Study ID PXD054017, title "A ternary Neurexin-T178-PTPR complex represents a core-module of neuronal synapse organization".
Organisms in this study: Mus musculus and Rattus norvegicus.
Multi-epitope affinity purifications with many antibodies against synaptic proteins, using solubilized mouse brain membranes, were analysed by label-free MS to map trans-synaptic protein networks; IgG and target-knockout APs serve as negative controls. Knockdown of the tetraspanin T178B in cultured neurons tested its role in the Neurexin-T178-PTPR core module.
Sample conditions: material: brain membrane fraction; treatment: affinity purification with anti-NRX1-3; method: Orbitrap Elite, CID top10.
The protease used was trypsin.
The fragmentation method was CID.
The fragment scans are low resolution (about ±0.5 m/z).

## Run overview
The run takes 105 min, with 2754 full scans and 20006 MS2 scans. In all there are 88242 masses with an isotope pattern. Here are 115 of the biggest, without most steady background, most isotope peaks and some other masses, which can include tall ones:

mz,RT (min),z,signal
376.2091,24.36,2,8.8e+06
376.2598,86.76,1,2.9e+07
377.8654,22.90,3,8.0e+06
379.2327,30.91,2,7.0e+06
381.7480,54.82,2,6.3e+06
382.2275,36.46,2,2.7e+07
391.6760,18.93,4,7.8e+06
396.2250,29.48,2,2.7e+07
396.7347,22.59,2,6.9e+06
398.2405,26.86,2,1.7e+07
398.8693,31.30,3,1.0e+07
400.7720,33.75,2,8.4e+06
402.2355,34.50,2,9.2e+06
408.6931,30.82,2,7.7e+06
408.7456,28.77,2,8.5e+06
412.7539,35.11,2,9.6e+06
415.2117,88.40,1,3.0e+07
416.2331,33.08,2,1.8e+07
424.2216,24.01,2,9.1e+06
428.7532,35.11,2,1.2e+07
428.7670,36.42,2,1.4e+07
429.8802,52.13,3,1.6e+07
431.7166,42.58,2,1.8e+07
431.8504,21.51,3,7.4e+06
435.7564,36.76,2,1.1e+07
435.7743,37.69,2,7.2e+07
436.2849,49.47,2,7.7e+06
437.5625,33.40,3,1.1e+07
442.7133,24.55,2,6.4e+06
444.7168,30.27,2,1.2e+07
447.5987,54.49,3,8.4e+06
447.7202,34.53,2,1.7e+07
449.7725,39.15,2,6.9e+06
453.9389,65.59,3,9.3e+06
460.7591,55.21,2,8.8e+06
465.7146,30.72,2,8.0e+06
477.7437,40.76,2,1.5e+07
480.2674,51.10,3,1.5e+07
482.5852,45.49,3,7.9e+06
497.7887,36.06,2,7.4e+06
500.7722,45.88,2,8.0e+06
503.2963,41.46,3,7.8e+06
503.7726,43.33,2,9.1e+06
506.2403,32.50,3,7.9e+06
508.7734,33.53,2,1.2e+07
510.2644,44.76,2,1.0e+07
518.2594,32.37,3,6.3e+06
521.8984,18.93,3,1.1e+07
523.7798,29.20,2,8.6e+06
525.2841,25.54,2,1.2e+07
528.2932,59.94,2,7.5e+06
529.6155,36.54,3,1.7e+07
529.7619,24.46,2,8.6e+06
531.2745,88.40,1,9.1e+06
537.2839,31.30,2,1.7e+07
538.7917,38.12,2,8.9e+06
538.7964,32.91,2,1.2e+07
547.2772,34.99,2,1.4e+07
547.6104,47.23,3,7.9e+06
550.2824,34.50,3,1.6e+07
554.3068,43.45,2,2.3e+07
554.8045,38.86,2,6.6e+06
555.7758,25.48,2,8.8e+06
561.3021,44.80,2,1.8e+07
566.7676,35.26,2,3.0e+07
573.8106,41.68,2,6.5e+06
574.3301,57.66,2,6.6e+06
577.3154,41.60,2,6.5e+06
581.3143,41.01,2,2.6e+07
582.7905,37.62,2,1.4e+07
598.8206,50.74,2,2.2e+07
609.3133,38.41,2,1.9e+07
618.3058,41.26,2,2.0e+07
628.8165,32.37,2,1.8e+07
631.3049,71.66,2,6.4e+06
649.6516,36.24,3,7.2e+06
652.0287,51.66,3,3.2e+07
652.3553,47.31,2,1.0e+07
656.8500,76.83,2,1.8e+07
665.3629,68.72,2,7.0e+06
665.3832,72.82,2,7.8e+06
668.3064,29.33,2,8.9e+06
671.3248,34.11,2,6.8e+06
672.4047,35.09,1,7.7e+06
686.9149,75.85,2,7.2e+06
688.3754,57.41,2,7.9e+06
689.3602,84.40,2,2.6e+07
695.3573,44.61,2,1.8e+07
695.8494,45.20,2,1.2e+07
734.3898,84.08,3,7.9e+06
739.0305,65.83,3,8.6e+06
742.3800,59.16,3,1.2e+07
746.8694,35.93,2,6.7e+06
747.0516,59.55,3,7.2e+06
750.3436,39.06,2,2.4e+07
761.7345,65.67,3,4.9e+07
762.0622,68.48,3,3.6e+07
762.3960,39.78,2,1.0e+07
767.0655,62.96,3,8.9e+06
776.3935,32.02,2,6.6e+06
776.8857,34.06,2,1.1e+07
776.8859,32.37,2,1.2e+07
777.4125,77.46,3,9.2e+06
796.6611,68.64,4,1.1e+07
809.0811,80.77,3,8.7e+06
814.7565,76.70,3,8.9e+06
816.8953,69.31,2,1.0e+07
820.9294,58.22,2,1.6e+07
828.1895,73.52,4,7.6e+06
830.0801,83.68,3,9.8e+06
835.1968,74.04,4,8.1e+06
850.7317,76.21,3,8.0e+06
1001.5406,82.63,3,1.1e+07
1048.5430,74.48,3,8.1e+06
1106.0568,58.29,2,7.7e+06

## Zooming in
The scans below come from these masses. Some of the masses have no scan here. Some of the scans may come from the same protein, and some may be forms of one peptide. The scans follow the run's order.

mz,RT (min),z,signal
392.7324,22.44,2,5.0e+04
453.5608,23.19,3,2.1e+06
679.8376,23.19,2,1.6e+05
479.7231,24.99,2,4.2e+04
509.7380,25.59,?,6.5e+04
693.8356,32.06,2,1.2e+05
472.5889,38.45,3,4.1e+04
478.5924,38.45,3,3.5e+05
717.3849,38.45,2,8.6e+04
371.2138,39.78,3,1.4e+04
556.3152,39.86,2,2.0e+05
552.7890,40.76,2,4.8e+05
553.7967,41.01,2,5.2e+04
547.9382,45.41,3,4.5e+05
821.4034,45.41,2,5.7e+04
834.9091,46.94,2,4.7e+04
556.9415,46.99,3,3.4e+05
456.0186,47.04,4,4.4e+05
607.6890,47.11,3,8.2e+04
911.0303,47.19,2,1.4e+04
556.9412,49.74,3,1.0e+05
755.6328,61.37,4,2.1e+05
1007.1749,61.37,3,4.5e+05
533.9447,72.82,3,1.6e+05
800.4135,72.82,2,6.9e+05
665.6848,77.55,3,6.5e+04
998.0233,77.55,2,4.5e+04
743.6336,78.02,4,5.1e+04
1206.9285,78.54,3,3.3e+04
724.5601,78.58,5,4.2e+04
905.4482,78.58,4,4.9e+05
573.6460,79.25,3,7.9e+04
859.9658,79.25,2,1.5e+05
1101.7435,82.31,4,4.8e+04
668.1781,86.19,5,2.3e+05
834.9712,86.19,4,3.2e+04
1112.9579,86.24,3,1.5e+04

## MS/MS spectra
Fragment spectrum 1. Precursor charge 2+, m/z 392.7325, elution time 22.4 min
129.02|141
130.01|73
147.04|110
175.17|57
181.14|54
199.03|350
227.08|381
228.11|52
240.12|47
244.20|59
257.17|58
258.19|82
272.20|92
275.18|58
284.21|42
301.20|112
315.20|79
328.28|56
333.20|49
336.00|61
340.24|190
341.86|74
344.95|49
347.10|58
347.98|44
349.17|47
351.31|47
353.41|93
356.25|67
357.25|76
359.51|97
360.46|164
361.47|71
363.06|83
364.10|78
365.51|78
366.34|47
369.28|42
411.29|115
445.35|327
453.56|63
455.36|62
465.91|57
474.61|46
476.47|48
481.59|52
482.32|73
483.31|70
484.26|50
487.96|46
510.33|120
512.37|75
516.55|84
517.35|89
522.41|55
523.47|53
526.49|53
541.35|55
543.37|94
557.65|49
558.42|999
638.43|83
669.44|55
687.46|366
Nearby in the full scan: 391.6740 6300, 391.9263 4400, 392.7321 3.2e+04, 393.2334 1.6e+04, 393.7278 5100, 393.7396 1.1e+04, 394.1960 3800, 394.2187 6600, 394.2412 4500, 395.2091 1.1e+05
Fragment ions: 147.04 y1 | 275.18 y2 | 445.35 y4 | 558.42 y5 | 687.46 y6 | 227.08 b2 | 340.24 b3 | 411.29 b4 | 510.33 b5 | 638.43 b6 | 257.17 y2-H2O | 258.19 y2-NH3 | 356.25 y3-H2O | 357.25 y3-NH3 | 541.35 y5-NH3 | 669.44 y6-H2O | 199.03 a2
Proposed sequence: PELAVQK (confidence 90%)

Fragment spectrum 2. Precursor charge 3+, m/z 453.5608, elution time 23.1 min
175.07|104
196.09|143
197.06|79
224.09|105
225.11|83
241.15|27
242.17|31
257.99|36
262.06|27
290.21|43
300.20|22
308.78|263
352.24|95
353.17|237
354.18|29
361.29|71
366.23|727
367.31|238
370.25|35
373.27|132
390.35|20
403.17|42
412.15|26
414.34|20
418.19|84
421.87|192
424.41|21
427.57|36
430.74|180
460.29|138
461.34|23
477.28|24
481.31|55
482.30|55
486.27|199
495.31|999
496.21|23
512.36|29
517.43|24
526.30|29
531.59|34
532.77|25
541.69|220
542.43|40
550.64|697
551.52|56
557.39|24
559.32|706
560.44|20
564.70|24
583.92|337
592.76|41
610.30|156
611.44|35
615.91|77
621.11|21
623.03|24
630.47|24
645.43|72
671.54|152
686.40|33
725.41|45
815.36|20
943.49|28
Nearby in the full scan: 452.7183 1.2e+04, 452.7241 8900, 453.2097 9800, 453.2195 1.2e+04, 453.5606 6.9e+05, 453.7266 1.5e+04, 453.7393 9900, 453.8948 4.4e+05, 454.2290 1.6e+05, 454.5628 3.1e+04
Fragment ions: 175.07 y1 | 290.21 y2 | 403.17 y3 | 460.29 y4 | 308.78 y5^2+ | 366.23 y6^2+ | 430.74 y7^2+ | 495.31 y8^2+ | 559.32 y9^2+ | 373.27 y9^3+ | 615.91 y10^2+ | 242.17 b2 | 370.25 b3 | 592.76 b10^2+ | 421.87 y7-H2O^2+ | 486.27 y8-H2O^2+ | 224.09 b2-H2O | 352.24 b3-H2O | 353.17 b3-NH3 | 610.30 b5-H2O | 583.92 b10-H2O^2+ | 354.18 b3-NH3 isotope | 461.34 y4 isotope | 611.44 b5-H2O isotope
Proposed sequence: QLQEEDRGIDR (confidence 99%)

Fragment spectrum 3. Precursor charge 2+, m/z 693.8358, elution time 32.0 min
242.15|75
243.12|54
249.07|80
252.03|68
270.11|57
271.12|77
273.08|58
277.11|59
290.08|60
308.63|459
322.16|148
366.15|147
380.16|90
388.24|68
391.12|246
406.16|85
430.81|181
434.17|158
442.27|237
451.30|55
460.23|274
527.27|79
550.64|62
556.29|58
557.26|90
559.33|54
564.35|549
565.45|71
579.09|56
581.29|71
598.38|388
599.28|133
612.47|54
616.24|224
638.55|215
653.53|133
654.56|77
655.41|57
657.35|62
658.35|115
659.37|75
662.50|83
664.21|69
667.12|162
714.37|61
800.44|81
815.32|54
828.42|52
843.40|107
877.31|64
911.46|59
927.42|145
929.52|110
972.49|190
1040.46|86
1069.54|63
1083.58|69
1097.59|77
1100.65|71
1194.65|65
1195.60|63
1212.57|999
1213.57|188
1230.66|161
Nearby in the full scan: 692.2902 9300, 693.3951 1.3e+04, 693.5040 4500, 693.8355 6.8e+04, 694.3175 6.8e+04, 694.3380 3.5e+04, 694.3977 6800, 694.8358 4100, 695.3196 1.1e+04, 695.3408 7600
Compared with scan 2, this peptide measures about 28.00 Da heavier. Shared peaks include that scan's y2, y4, y5^2+, y6^2+, y7^2+ and y9^2+. Shifted by that mass: that scan's b2 to 270.11.
Fragment ions: 290.08 y2 | 460.23 y4 | 308.63 y5^2+ | 366.15 y6^2+ | 430.81 y7^2+ | 559.33 y9^2+ | 1230.66 y10 | 270.11 b2 | 527.27 b4 | 927.42 b7 | 1097.59 b9 | 1212.57 b10 | 273.08 y2-NH3 | 442.27 y4-H2O | 714.37 y6-NH3 | 843.40 y7-NH3 | 972.49 y8-NH3 | 380.16 b3-H2O | 1194.65 b10-H2O | 242.15 a2 | 1069.54 a9 | 616.24 y5 or y10^2+
Proposed sequence: (+27.99)-QLQEEDRGIDR (confidence 90%)

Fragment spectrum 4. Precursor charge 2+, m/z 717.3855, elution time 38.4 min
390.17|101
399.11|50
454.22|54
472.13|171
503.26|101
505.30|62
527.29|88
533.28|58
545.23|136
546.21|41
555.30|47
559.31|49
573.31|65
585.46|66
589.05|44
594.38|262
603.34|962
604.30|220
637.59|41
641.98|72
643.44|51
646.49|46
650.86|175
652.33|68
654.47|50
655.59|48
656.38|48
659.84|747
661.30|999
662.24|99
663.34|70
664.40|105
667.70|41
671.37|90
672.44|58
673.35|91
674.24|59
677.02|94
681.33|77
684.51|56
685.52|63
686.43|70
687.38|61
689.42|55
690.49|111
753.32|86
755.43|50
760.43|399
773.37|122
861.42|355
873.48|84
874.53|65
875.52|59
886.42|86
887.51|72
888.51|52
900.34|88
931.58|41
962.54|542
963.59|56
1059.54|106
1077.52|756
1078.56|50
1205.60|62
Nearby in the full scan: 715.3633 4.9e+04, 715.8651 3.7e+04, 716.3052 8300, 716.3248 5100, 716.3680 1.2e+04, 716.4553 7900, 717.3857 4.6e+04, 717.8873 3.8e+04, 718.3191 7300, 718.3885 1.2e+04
Fragment ions: 390.17 y3 | 503.26 y4 | 604.30 y5 | 661.30 y6 | 760.43 y7 | 861.42 y8 | 962.54 y9 | 1077.52 y10 | 1205.60 y11 | 603.34 y11^2+ | 659.84 y12^2+ | 472.13 b4 | 573.31 b5 | 773.37 b7 | 931.58 b9 | 1059.54 y10-H2O | 594.38 y11-H2O^2+ | 650.86 y12-H2O^2+ | 454.22 b4-H2O | 555.30 b5-H2O | 656.38 b6-H2O | 755.43 b7-H2O | 545.23 a5 | 662.24 y6 isotope | 963.59 y9 isotope | 1078.56 y10 isotope
Proposed sequence: DIKDTTVGTLSQR (confidence 99%)

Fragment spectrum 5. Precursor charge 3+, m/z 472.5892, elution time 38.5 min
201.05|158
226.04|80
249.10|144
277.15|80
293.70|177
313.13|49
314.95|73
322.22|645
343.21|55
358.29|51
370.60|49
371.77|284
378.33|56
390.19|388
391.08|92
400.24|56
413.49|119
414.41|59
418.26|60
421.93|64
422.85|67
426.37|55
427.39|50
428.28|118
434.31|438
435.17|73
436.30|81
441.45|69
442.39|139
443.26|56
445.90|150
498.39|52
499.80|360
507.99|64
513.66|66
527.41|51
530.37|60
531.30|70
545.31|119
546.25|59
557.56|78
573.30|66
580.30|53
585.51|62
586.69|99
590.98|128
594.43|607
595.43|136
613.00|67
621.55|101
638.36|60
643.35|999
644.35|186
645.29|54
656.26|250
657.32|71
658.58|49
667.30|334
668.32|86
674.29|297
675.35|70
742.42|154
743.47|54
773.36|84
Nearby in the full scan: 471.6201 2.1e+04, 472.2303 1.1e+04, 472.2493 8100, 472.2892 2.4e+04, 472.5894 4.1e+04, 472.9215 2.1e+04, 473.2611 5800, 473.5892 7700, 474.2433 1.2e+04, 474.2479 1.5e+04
Compared with scan 4, this peptide measures about 18.01 Da lighter. The peaks in common include that scan's b5, b7 and y3. Shifted by that mass, divided by the ion's charge: that scan's y6 to 643.35, y7 to 742.42, y11^2+ to 594.43.
Fragment ions: 390.19 y3 | 293.70 y5^2+ | 643.35 y6 | 322.22 y6^2+ | 742.42 y7 | 371.77 y7^2+ | 530.37 y10^2+ | 594.43 y11^2+ | 434.31 y12^3+ | 573.30 b5 | 674.29 b6 | 773.36 b7 | 621.55 b12^2+ | 201.05 a2 | 545.31 a5 | 391.08 y3 isotope | 644.35 y6 isotope | 675.35 b6 isotope | 743.47 y7 isotope
Proposed sequence: DIKDTTVGT(-18.01)LSQR (confidence 85%)

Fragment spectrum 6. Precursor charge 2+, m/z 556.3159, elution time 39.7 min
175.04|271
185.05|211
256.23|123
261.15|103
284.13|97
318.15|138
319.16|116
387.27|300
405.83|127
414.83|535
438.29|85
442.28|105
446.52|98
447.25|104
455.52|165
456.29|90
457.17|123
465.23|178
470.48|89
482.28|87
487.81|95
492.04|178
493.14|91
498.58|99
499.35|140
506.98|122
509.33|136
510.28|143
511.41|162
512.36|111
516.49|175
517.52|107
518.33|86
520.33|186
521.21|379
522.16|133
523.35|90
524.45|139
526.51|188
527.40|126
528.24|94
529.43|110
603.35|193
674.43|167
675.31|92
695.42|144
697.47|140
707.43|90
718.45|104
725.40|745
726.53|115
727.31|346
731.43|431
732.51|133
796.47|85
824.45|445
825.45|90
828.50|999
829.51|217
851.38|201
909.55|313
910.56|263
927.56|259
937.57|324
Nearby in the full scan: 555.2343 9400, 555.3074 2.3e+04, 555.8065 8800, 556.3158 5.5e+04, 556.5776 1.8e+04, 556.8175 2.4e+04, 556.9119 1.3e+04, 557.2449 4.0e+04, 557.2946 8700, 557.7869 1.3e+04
Fragment ions: 175.04 y1 | 731.43 y6 | 828.50 y7 | 414.83 y7^2+ | 506.98 y9^2+ | 284.13 b3 | 510.28 b5 | 824.45 b8 | 937.57 b9 | 256.23 a3 | 732.51 y6 isotope | 825.45 b8 isotope | 829.51 y7 isotope
Proposed sequence: VPSPERASLR (confidence 99%)

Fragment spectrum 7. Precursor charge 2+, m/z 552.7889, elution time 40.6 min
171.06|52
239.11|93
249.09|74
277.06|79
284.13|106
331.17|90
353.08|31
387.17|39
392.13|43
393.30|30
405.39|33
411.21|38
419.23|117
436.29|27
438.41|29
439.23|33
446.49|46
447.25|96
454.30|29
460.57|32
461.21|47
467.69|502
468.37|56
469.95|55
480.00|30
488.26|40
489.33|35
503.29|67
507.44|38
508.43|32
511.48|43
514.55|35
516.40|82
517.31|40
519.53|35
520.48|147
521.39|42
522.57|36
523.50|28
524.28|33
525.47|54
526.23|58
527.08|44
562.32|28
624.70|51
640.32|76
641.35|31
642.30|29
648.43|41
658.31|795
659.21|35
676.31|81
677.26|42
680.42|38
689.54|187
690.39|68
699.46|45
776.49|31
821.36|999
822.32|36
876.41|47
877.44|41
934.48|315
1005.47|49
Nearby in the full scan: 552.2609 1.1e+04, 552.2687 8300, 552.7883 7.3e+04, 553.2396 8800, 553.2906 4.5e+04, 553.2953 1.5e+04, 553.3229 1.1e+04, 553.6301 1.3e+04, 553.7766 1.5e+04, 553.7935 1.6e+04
Fragment ions: 331.17 y3 | 658.31 y6 | 821.36 y7 | 411.21 y7^2+ | 934.48 y8 | 467.69 y8^2+ | 1005.47 y9 | 171.06 b2 | 284.13 b3 | 447.25 b4 | 562.32 b5 | 526.23 y5-NH3 | 640.32 y6-H2O | 419.23 a4 | 822.32 y7 isotope
Proposed sequence: VAIYS(+27.99)PDGVR (confidence 90%)

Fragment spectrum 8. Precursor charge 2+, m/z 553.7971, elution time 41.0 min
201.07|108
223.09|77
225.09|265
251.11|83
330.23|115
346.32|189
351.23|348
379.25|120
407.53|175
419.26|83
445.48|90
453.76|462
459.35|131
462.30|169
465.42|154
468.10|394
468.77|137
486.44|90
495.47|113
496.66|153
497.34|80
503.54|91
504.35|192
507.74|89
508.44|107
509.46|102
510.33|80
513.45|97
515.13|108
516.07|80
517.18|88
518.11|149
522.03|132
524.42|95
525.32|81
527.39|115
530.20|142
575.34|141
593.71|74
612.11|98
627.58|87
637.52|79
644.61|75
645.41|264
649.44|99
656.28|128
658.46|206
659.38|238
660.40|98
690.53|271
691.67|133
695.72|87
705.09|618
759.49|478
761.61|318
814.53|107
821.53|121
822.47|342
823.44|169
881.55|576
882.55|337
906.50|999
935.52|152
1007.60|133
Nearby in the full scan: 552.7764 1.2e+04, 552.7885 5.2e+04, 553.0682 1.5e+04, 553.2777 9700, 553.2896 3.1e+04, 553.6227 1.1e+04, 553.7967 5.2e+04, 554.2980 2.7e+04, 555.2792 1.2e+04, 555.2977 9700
Fragment ions: 346.32 y3 | 459.35 y4 | 645.41 y6 | 759.49 y7 | 906.50 y8 | 453.76 y8^2+ | 1007.60 y9 | 504.35 y9^2+ | 201.07 b2 | 462.30 b4 | 761.61 b7 | 330.23 b3-H2O | 814.53 b8-H2O
Proposed sequence: VTFNS(+27.99)ALAQK (confidence 90%)

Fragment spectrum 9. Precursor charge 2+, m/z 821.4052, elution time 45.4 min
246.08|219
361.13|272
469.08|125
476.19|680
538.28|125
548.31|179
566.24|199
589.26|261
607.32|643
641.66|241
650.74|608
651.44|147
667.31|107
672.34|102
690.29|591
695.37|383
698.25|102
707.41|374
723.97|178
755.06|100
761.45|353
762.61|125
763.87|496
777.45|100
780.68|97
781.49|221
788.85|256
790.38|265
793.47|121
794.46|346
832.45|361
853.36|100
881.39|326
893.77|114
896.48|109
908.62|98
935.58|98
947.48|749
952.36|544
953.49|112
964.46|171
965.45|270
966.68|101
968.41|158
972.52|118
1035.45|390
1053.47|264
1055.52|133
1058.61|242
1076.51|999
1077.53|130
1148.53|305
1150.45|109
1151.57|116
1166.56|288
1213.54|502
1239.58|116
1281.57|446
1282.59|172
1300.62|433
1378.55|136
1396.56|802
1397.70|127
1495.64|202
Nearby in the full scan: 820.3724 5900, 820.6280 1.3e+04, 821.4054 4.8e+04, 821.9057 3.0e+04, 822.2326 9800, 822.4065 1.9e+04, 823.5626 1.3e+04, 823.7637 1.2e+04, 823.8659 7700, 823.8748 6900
Fragment ions: 246.08 y2 | 361.13 y3 | 476.19 y4 | 589.26 y5 | 690.29 y6 | 761.45 y7 | 832.45 y8 | 947.48 y9 | 1076.51 y10 | 1213.54 y11 | 607.32 y11^2+ | 1300.62 y12 | 650.74 y12^2+ | 707.41 y13^2+ | 763.87 y14^2+ | 566.24 b5 | 695.37 b6 | 881.39 b8 | 952.36 b9 | 1053.47 b10 | 1166.56 b11 | 1281.57 b12 | 1396.56 b13 | 1495.64 b14 | 672.34 y6-H2O | 755.06 y14-H2O^2+ | 548.31 b5-H2O | 1035.45 b10-H2O | 1148.53 b11-H2O | 1378.55 b13-H2O | 538.28 a5 | 667.31 a6 | 853.36 a8 | 762.61 y7 isotope | 953.49 b9 isotope | 1077.53 y10 isotope | 1397.70 b13 isotope
Proposed sequence: DLLSHEDAATLN(+0.98)DVK (confidence 99%)

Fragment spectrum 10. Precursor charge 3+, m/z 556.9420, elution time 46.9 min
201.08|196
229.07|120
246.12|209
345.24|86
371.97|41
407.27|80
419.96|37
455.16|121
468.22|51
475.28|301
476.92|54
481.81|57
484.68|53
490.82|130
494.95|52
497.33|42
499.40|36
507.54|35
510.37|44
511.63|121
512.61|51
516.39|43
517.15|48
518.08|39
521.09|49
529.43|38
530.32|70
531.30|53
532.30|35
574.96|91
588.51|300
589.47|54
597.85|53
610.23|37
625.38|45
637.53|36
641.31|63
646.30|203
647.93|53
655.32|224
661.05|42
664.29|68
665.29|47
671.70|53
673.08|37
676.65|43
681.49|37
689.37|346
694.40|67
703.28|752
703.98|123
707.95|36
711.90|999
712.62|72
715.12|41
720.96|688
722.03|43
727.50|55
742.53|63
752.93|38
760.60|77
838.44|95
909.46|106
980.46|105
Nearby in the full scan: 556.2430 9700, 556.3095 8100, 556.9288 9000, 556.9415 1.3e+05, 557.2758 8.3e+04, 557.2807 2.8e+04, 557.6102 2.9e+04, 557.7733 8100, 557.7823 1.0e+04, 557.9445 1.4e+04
Against scan 9, this peptide measures about 27.01 Da heavier. The peaks in common include scan 9's y2. Moved by the same mass, divided by the ion's charge: scan 9's y12^2+ to 664.29, y13^2+ to 720.96.
Fragment ions: 246.12 y2 | 475.28 y4 | 588.51 y5 | 689.37 y6 | 345.24 y6^2+ | 664.29 y12^2+ | 720.96 y13^2+ | 229.07 b2 | 838.44 b7 | 909.46 b8 | 455.16 b8^2+ | 980.46 b9 | 490.82 b9^2+ | 407.27 y8-H2O^2+ | 703.28 b13-H2O^2+ | 201.08 a2 | 711.90 y13-H2O^2+ or b13^2+ | 589.47 y5 isotope
Proposed sequence: DLLS(+27.99)HEDAATLNDVK (confidence 85%)

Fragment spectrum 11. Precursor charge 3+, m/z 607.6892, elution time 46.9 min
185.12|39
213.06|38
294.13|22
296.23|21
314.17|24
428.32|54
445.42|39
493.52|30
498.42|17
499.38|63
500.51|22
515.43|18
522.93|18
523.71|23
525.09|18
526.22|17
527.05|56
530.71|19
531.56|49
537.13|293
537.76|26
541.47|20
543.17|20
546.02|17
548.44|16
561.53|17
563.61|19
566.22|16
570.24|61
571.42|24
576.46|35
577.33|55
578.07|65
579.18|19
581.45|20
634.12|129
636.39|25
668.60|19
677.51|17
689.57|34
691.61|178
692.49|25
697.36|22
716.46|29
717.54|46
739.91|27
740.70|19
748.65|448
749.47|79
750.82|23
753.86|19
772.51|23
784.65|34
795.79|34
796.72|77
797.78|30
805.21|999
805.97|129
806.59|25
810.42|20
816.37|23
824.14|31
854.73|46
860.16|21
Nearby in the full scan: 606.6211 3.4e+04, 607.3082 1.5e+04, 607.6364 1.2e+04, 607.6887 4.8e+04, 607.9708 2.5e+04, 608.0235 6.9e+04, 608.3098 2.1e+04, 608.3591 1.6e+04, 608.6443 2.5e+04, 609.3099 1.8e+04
Fragment ions: 445.42 y7^2+ | 577.33 y9^2+ | 634.12 y10^2+ | 691.61 y11^2+ | 748.65 y12^2+ | 805.21 y13^2+ | 854.73 y14^2+ | 213.06 b2 | 824.14 b14^2+ | 185.12 a2 | 537.13 y13^3+ or b5-H2O
Proposed sequence: LVINDLTYHVRPPKR (confidence 99%)

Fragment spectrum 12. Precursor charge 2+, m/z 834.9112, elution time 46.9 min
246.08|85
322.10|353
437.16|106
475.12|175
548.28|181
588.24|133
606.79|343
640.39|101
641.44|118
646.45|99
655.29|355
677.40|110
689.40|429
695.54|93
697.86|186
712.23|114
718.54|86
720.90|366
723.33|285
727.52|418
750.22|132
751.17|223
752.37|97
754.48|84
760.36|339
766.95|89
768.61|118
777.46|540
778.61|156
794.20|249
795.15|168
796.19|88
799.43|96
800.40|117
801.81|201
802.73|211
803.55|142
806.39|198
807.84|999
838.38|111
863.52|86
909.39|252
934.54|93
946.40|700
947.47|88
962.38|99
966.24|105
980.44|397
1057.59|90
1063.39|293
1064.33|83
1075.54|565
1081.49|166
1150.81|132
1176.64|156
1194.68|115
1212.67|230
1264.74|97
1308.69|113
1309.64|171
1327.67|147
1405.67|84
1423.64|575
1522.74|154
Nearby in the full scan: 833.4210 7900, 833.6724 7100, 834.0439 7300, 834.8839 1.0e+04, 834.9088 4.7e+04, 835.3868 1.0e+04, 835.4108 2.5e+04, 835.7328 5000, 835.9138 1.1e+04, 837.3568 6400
Same neutral mass as scan 10, in a different charge state and at about the same time. Shared peaks include that scan's b7, b8, b9, y2, y4, y5, y6 and y13^2+.
Fragment ions: 246.08 y2 | 475.12 y4 | 588.24 y5 | 689.40 y6 | 760.36 y7 | 946.40 y9 | 1075.54 y10 | 1212.67 y11 | 606.79 y11^2+ | 1327.67 y12 | 720.90 y13^2+ | 777.46 y14^2+ | 723.33 b6 | 838.38 b7 | 909.39 b8 | 980.44 b9 | 1081.49 b10 | 1308.69 b12 | 1423.64 b13 | 1522.74 b14 | 1309.64 y12-H2O | 962.38 b9-H2O | 1063.39 b10-H2O | 1176.64 b11-H2O | 1405.67 b13-H2O | 655.29 b12^2+ or y12-H2O^2+ | 947.47 y9 isotope | 1064.33 b10-H2O isotope
Proposed sequence: DLLS(+27.99)HEDAATLNDVK (confidence 90%)

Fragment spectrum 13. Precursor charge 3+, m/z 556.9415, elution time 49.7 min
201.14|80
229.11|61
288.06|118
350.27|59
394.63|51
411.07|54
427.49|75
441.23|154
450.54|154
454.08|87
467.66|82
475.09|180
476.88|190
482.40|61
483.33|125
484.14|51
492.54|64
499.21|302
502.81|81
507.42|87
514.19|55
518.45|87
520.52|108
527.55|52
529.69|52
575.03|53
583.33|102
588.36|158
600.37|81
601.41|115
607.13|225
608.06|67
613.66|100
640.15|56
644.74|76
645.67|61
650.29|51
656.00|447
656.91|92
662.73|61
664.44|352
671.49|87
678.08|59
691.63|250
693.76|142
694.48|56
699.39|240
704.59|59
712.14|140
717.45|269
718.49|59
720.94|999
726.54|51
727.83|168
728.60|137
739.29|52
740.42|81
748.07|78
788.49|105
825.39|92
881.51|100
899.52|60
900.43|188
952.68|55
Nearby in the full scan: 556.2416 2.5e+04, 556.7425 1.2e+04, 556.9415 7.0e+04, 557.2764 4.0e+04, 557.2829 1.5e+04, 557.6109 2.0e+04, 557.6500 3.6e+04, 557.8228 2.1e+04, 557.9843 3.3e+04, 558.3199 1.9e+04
Fragment ions: none made
Proposed sequence: no peptide assigned

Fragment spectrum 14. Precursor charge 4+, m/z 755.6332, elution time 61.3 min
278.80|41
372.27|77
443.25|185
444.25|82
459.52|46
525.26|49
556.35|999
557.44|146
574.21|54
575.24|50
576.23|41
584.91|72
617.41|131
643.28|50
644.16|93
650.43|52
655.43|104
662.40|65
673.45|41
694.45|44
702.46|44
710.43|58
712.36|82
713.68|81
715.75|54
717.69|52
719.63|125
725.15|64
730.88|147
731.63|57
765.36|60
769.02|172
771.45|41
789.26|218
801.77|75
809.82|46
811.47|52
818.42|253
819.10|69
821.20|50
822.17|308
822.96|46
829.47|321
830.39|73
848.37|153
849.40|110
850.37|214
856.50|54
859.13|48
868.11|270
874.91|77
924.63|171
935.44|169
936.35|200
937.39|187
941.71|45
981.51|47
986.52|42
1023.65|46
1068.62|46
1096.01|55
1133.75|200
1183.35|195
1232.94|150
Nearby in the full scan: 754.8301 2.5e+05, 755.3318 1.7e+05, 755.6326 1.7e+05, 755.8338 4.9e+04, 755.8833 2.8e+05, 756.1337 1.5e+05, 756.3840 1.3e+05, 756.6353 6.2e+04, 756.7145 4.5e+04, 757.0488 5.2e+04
Fragment ions: 556.35 y5 | 278.80 y5^2+ | 655.43 y6 | 771.45 y14^2+ | 821.20 y15^2+ | 856.50 y16^2+ | 1096.01 y21^2+ | 617.41 b6 | 829.47 b8 | 1133.75 b22^2+ | 1183.35 b23^2+ | 1232.94 b24^2+ | 712.36 b7-H2O | 811.47 b8-H2O | 730.88 b15-H2O^2+ | 557.44 y5 isotope | 830.39 b8 isotope
Proposed sequence: SSEEALIVPPDAVAVDC(+57.02)KDPGDVVPVGQR (confidence 90%)

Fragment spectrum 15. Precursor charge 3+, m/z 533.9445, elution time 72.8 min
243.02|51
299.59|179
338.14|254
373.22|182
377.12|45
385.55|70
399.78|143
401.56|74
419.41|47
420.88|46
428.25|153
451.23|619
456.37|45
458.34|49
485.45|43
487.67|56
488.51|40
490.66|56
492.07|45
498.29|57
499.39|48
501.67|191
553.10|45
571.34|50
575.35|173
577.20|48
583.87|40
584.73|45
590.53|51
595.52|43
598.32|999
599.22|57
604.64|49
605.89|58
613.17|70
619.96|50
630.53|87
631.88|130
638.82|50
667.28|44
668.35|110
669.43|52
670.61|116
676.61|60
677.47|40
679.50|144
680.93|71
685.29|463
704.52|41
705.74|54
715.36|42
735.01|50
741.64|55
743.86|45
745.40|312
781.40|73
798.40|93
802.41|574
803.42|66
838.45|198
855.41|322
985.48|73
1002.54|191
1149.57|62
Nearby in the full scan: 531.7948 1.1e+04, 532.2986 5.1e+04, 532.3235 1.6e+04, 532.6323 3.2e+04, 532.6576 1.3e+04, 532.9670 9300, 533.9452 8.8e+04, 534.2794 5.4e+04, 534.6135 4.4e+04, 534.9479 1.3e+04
Fragment ions: 338.14 y2 | 451.23 y3 | 598.32 y4 | 299.59 y4^2+ | 745.40 y5 | 373.22 y5^2+ | 802.41 y6 | 458.34 y7^2+ | 679.50 y11^2+ | 743.86 y12^2+ | 243.02 b2 | 456.37 b4 | 571.34 b5 | 685.29 b6 | 798.40 b7 | 399.78 b7^2+ | 855.41 b8 | 1002.54 b9 | 501.67 b9^2+ | 1149.57 b10 | 575.35 b10^2+ | 631.88 b11^2+ | 667.28 b6-H2O | 781.40 b7-NH3 | 985.48 b9-NH3 | 428.25 b8^2+ or a4 | 599.22 y4 isotope | 803.42 y6 isotope
Proposed sequence: IENVDNLGFFIYR (confidence 99%)

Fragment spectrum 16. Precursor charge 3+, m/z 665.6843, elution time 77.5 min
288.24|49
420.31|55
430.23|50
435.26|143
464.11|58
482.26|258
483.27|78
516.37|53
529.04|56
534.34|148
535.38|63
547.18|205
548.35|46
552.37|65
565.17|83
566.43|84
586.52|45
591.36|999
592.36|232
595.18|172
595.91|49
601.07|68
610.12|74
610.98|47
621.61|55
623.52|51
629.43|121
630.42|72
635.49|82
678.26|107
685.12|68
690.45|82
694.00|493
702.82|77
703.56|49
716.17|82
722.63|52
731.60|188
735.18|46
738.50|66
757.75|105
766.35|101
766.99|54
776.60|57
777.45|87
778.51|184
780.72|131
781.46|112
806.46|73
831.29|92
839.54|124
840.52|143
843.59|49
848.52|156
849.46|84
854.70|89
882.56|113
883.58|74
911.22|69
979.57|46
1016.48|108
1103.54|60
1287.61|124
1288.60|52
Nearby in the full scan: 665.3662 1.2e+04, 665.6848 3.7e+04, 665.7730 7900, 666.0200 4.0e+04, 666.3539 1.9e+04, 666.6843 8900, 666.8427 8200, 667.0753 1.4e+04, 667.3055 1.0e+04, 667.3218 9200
Fragment ions: 288.24 y2 | 435.26 y3 | 534.34 y4 | 591.36 y5 | 690.45 y6 | 777.45 y7 | 979.57 y9 | 595.18 y11^2+ | 716.17 y13^2+ | 766.35 y14^2+ | 464.11 b3 | 565.17 b4 | 678.26 b5 | 806.46 b6 | 1016.48 b8 | 1103.54 b9 | 552.37 b9^2+ | 702.82 b12^2+ | 731.60 b13^2+ | 780.72 b14^2+ | 854.70 b15^2+ | 516.37 y4-H2O | 1287.61 b11-H2O | 694.00 b12-H2O^2+ | 547.18 b4-H2O or y10^2+ | 535.38 y4 isotope | 592.36 y5 isotope
Proposed sequence: (+27.99)-C(+57.02)QFTLKPISDSVGVFLR (confidence 85%)

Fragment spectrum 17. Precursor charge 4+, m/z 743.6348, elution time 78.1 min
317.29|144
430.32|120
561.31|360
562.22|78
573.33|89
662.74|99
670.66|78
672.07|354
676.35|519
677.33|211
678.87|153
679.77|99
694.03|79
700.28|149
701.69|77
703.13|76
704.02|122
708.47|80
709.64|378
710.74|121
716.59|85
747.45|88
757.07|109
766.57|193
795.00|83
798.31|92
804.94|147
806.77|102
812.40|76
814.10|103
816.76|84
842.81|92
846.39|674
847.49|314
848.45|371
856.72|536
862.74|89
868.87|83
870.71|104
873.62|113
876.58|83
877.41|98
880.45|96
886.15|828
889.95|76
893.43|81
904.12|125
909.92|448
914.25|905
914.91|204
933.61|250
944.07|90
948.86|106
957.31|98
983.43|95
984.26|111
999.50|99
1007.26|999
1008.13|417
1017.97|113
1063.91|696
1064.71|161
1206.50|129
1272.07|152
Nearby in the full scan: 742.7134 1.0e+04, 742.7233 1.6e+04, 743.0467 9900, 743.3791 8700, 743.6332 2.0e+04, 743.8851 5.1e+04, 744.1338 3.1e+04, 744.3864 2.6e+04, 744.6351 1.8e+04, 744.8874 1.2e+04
Fragment ions: 317.29 y3 | 430.32 y4 | 561.31 y5 | 676.35 y6 | 747.45 y7 | 846.39 y8 | 573.33 y10^2+ | 999.50 y18^2+ | 806.77 b14^2+ | 856.72 b15^2+ | 914.25 b16^2+ | 1007.26 b17^2+ | 672.07 b17^3+ | 1063.91 b18^2+ | 709.64 b18^3+ | 1206.50 b21^2+ | 1272.07 b22^2+ | 848.45 b22^3+ | 886.15 b23^3+ | 562.22 y5 isotope | 677.33 y6 isotope | 847.49 y8 isotope
Proposed sequence: NKENVIYLANHQSTVDWIVADMLAAR (confidence 99%)

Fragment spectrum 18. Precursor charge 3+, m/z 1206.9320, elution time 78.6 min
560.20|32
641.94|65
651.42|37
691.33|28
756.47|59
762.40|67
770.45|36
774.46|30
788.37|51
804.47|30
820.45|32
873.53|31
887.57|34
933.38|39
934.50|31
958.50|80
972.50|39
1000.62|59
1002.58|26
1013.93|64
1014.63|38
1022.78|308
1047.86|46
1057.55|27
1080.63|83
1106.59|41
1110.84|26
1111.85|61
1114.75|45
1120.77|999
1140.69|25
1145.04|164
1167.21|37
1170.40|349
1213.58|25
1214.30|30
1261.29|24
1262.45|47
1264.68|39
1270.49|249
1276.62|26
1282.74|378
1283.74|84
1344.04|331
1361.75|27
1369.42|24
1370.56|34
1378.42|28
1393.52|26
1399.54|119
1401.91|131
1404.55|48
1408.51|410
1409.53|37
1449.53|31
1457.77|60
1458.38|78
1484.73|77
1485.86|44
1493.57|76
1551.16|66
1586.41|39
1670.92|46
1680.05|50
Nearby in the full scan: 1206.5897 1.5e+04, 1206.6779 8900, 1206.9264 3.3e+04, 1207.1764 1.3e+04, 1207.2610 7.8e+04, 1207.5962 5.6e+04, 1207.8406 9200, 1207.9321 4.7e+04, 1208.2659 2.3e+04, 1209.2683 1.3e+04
Fragment ions: 651.42 y5 | 788.37 y6 | 887.57 y7 | 1000.62 y8 | 1114.75 y9 | 1282.74 y11 | 1022.78 y18^2+ | 1120.77 y20^2+ | 1170.40 y21^2+ | 1213.58 y22^2+ | 1270.49 y23^2+ | 1344.04 y24^2+ | 1408.51 y25^2+ | 1457.77 y26^2+ | 1493.57 y27^2+ | 1680.05 y30^2+ | 804.47 b7 | 933.38 b8 | 1080.63 b9 | 770.45 y6-H2O | 1264.68 y11-H2O | 1361.75 b12-H2O | 1399.54 y25-H2O^2+ or y25-NH3^2+ | 1283.74 y11 isotope
Proposed sequence: IFEEDAVEFISVPVPEFADSDPANIVHDFNKK (confidence 99%)

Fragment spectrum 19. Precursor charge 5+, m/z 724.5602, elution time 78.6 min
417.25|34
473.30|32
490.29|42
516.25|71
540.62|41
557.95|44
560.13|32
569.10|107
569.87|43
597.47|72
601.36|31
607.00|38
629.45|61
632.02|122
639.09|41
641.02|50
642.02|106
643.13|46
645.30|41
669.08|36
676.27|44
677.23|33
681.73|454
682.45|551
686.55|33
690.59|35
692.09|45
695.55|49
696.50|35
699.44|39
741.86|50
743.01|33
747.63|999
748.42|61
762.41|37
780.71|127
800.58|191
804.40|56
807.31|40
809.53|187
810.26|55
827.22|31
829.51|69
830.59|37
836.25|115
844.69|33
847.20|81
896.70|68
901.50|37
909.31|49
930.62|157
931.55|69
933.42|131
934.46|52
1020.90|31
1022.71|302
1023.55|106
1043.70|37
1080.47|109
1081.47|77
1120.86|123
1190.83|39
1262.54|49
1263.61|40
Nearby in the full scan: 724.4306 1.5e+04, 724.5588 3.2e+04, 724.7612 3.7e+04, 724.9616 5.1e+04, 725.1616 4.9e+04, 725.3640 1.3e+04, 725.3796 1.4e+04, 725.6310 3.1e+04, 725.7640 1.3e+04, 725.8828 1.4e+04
The same neutral mass as scan 18, in a different charge state and at about the same time. The peaks in common include scan 18's b7, b8, b9, y18^2+ and y20^2+.
Fragment ions: 642.02 y11^2+ | 800.58 y14^2+ | 836.25 y15^2+ | 1022.71 y18^2+ | 682.45 y18^3+ | 1120.86 y20^2+ | 747.63 y20^3+ | 780.71 y21^3+ | 809.53 y22^3+ | 847.20 y23^3+ | 804.40 b7 | 933.42 b8 | 1080.47 b9 | 934.46 b8 isotope | 1081.47 b9 isotope
Proposed sequence: IFEEDAVEFISVPVPEFADSDPANIVHDFNKK (confidence 90%)

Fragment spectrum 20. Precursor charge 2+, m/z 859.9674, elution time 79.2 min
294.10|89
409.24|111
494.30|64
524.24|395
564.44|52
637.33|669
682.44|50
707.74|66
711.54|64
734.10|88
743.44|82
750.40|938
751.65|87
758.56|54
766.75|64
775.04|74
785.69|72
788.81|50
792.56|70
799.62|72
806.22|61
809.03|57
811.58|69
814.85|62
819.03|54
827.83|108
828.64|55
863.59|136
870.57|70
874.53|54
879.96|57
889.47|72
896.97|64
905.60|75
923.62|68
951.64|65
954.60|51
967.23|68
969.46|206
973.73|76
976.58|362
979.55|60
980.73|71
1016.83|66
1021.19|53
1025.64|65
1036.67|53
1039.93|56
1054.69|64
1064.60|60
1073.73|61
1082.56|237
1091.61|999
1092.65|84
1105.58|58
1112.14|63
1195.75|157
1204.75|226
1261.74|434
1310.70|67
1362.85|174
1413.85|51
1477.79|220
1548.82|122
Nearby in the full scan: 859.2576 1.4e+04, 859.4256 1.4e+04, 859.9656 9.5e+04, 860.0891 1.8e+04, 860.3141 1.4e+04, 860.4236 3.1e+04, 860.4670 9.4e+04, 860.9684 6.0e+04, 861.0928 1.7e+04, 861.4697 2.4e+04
Fragment ions: 294.10 y2 | 409.24 y3 | 524.24 y4 | 637.33 y5 | 750.40 y6 | 863.59 y7 | 976.58 y8 | 1091.61 y9 | 1204.75 y10 | 1261.74 y11 | 1362.85 y12 | 1477.79 y13 | 1548.82 y14 | 775.04 y14^2+ | 743.44 b8 | 969.46 b10 | 1082.56 b11 | 1195.75 b12 | 1310.70 b13 | 1073.73 y9-H2O | 951.64 b10-H2O | 1064.60 b11-H2O | 1054.69 a11 | 1092.65 y9 isotope
Proposed sequence: VAAS(+27.99)TGIDLLLLDDFK (confidence 85%)

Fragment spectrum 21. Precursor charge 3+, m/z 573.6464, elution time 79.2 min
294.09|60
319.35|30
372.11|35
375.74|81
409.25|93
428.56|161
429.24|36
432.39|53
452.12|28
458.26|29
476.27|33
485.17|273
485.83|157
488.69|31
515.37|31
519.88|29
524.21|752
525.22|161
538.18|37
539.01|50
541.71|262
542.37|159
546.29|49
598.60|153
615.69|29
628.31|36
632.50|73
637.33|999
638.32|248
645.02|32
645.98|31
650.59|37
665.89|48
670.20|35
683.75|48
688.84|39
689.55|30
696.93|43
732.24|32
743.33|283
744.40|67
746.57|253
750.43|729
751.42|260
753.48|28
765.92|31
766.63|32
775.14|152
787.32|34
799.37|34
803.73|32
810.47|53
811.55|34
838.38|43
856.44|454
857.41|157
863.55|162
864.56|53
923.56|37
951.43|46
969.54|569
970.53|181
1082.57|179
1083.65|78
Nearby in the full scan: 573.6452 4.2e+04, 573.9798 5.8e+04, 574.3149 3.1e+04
Fragment ions: 294.09 y2 | 409.25 y3 | 524.21 y4 | 637.33 y5 | 750.43 y6 | 375.74 y6^2+ | 863.55 y7 | 546.29 y9^2+ | 775.14 y14^2+ | 810.47 y15^2+ | 458.26 b5 | 515.37 b6 | 628.31 b7 | 743.33 b8 | 856.44 b9 | 428.56 b9^2+ | 969.54 b10 | 485.17 b10^2+ | 1082.57 b11 | 541.71 b11^2+ | 598.60 b12^2+ | 525.22 y4 isotope | 638.32 y5 isotope | 744.40 b8 isotope | 751.42 y6 isotope | 857.41 b9 isotope | 864.56 y7 isotope | 970.53 b10 isotope | 1083.65 b11 isotope
Proposed sequence: VAAS(+27.99)TGIDLLLLDDFK (confidence 45%) / VAAST(+27.99)GIDLLLLDDFK (confidence 25%) / (+27.99)-VAASTGIDLLLLDDFK (confidence 20%)
The site of the modification is ambiguous.

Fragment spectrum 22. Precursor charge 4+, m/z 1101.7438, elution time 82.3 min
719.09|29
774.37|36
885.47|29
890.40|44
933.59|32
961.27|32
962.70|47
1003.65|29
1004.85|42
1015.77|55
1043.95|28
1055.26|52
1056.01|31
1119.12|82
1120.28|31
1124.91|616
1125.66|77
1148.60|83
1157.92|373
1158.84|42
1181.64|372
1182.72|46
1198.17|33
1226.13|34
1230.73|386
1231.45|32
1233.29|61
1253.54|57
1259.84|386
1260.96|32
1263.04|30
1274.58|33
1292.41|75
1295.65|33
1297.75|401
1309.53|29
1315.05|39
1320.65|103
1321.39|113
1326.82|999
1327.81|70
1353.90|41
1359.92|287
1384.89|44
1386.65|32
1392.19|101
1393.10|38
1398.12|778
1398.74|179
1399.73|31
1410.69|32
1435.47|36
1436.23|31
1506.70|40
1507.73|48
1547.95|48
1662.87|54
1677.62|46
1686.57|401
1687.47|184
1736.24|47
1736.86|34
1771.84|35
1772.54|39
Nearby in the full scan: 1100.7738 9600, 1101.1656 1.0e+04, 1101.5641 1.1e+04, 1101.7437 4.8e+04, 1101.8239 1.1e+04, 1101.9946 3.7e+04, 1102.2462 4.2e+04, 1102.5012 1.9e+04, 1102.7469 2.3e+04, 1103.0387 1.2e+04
Fragment ions: 890.40 y7 | 1295.65 y10 | 1410.69 y11 | 1662.87 y13 | 1263.04 y20^2+ | 1384.89 y22^2+ | 1506.70 y24^2+ | 1686.57 y27^2+ | 1124.91 y27^3+ | 1157.92 y28^3+ | 1181.64 y29^3+ | 933.59 b9 | 1320.65 y33-H2O^3+ or y33-NH3^3+ | 1321.39 b34-NH3^3+ or b34-H2O^3+
Proposed sequence: VLDVSNSFAVPFDEDDKDDSVWFLDHDYLENMYGMFK as its M+1 isotope (confidence 35%) / VLDVSN(+0.98)SFAVPFDEDDKDDSVWFLDHDYLENMYGMFK (confidence 15%)
Deamidation and a 13C precursor both add about 1 Da.

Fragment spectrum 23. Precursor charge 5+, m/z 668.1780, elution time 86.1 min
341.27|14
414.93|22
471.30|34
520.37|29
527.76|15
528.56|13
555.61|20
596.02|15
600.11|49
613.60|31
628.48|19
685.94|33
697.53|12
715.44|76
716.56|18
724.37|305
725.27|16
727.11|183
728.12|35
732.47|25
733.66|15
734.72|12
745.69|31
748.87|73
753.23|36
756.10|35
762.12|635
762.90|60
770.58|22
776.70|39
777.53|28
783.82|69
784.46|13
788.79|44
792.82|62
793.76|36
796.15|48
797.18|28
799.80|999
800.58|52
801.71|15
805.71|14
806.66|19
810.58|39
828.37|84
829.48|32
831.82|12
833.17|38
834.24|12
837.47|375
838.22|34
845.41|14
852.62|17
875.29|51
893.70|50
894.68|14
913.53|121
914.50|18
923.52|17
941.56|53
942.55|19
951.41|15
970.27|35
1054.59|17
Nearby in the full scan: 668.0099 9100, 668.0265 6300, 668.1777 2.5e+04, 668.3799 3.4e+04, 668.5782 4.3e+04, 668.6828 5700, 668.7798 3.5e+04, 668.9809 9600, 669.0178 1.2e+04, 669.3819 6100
Fragment ions: 727.11 y12^2+ | 724.37 y18^3+ | 762.12 y19^3+ | 799.80 y20^3+ | 828.37 b9 | 941.56 b10 | 893.70 b17^2+ | 913.53 a10 or y23^3+ | 829.48 b9 isotope | 942.55 b10 isotope
Proposed sequence: VAASTGIDLLLLDDFKLVINDLTYHVRPPK (confidence 99%)

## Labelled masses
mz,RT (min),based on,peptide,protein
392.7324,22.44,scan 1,PELAVQK,Psmd7
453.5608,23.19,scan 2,QLQEEDRGIDR,Mcu
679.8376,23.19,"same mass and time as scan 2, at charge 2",QLQEEDRGIDR,Mcu
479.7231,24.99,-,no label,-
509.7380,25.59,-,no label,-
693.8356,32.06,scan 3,(+27.99)-QLQEEDRGIDR,Mcu
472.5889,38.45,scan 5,DIKDTTVGT(-18.01)LSQR,Psmd7
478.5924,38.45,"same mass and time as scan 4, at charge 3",DIKDTTVGTLSQR,Psmd7
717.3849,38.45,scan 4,DIKDTTVGTLSQR,Psmd7
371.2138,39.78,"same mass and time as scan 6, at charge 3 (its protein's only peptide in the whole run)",VPSPERASLR,Ablim1 (rests on one peptide)
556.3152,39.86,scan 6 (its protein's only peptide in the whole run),VPSPERASLR,Ablim1 (rests on one peptide)
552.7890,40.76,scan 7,VAIYS(+27.99)PDGVR,Mcu
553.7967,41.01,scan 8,VTFNS(+27.99)ALAQK,Itm2b
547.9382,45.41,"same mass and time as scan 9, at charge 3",DLLSHEDAATLN(+0.98)DVK,Mcu
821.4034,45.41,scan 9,DLLSHEDAATLN(+0.98)DVK,Mcu
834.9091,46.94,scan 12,DLLS(+27.99)HEDAATLNDVK,Mcu
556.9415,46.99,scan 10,DLLS(+27.99)HEDAATLNDVK,Mcu
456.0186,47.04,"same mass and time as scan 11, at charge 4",LVINDLTYHVRPPKR,Mcu
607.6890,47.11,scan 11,LVINDLTYHVRPPKR,Mcu
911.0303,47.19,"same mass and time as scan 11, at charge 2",LVINDLTYHVRPPKR,Mcu
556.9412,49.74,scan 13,no label,-
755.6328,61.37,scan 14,SSEEALIVPPDAVAVDC(+57.02)KDPGDVVPVGQR,Itm2b
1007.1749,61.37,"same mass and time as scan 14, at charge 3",SSEEALIVPPDAVAVDC(+57.02)KDPGDVVPVGQR,Itm2b
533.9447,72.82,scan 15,IENVDNLGFFIYR,Itm2b
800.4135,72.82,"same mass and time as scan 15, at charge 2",IENVDNLGFFIYR,Itm2b
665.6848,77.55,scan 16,(+27.99)-C(+57.02)QFTLKPISDSVGVFLR,Mcu
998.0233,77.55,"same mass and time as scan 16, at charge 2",(+27.99)-C(+57.02)QFTLKPISDSVGVFLR,Mcu
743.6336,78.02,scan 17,NKENVIYLANHQSTVDWIVADMLAAR,Agpat5
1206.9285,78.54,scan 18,IFEEDAVEFISVPVPEFADSDPANIVHDFNKK,Itm2b
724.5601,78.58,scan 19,IFEEDAVEFISVPVPEFADSDPANIVHDFNKK,Itm2b
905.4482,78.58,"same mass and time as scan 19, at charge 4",IFEEDAVEFISVPVPEFADSDPANIVHDFNKK,Itm2b
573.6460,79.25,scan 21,VAAS(+27.99)TGIDLLLLDDFK (site uncertain),Mcu
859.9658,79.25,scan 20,VAAS(+27.99)TGIDLLLLDDFK,Mcu
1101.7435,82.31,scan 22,VLDVSNSFAVPFDEDDKDDSVWFLDHDYLENMYGMFK as its M+1 isotope (only a guess),"Psmd7, if the peptide is right"
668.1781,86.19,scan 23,VAASTGIDLLLLDDFKLVINDLTYHVRPPK,Mcu
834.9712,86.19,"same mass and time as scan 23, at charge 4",VAASTGIDLLLLDDFKLVINDLTYHVRPPK,Mcu
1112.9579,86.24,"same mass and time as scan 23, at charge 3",VAASTGIDLLLLDDFKLVINDLTYHVRPPK,Mcu

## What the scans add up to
- Scans 1, 4 and 5: 2 peptides of 26S proteasome non-ATPase regulatory subunit 7 (Psmd7, P26516). These scans cover residues 2-8 and 178-190 of its 321 residues. Scan 22 may belong here too.
- Scans 2, 3, 7, 9, 10, 11, 12, 16, 20, 21 and 23: 7 peptides of Calcium uniporter protein, mitochondrial (Mcu, Q3UMR5). These scans cover residues 96-179 of its 350 residues.
- Scans 8, 14, 15, 18 and 19: 4 peptides of Integral membrane protein 2B (Itm2b, O89051). These scans cover residues 4-13, 22-50, 121-152 and 209-221 of its 266 residues.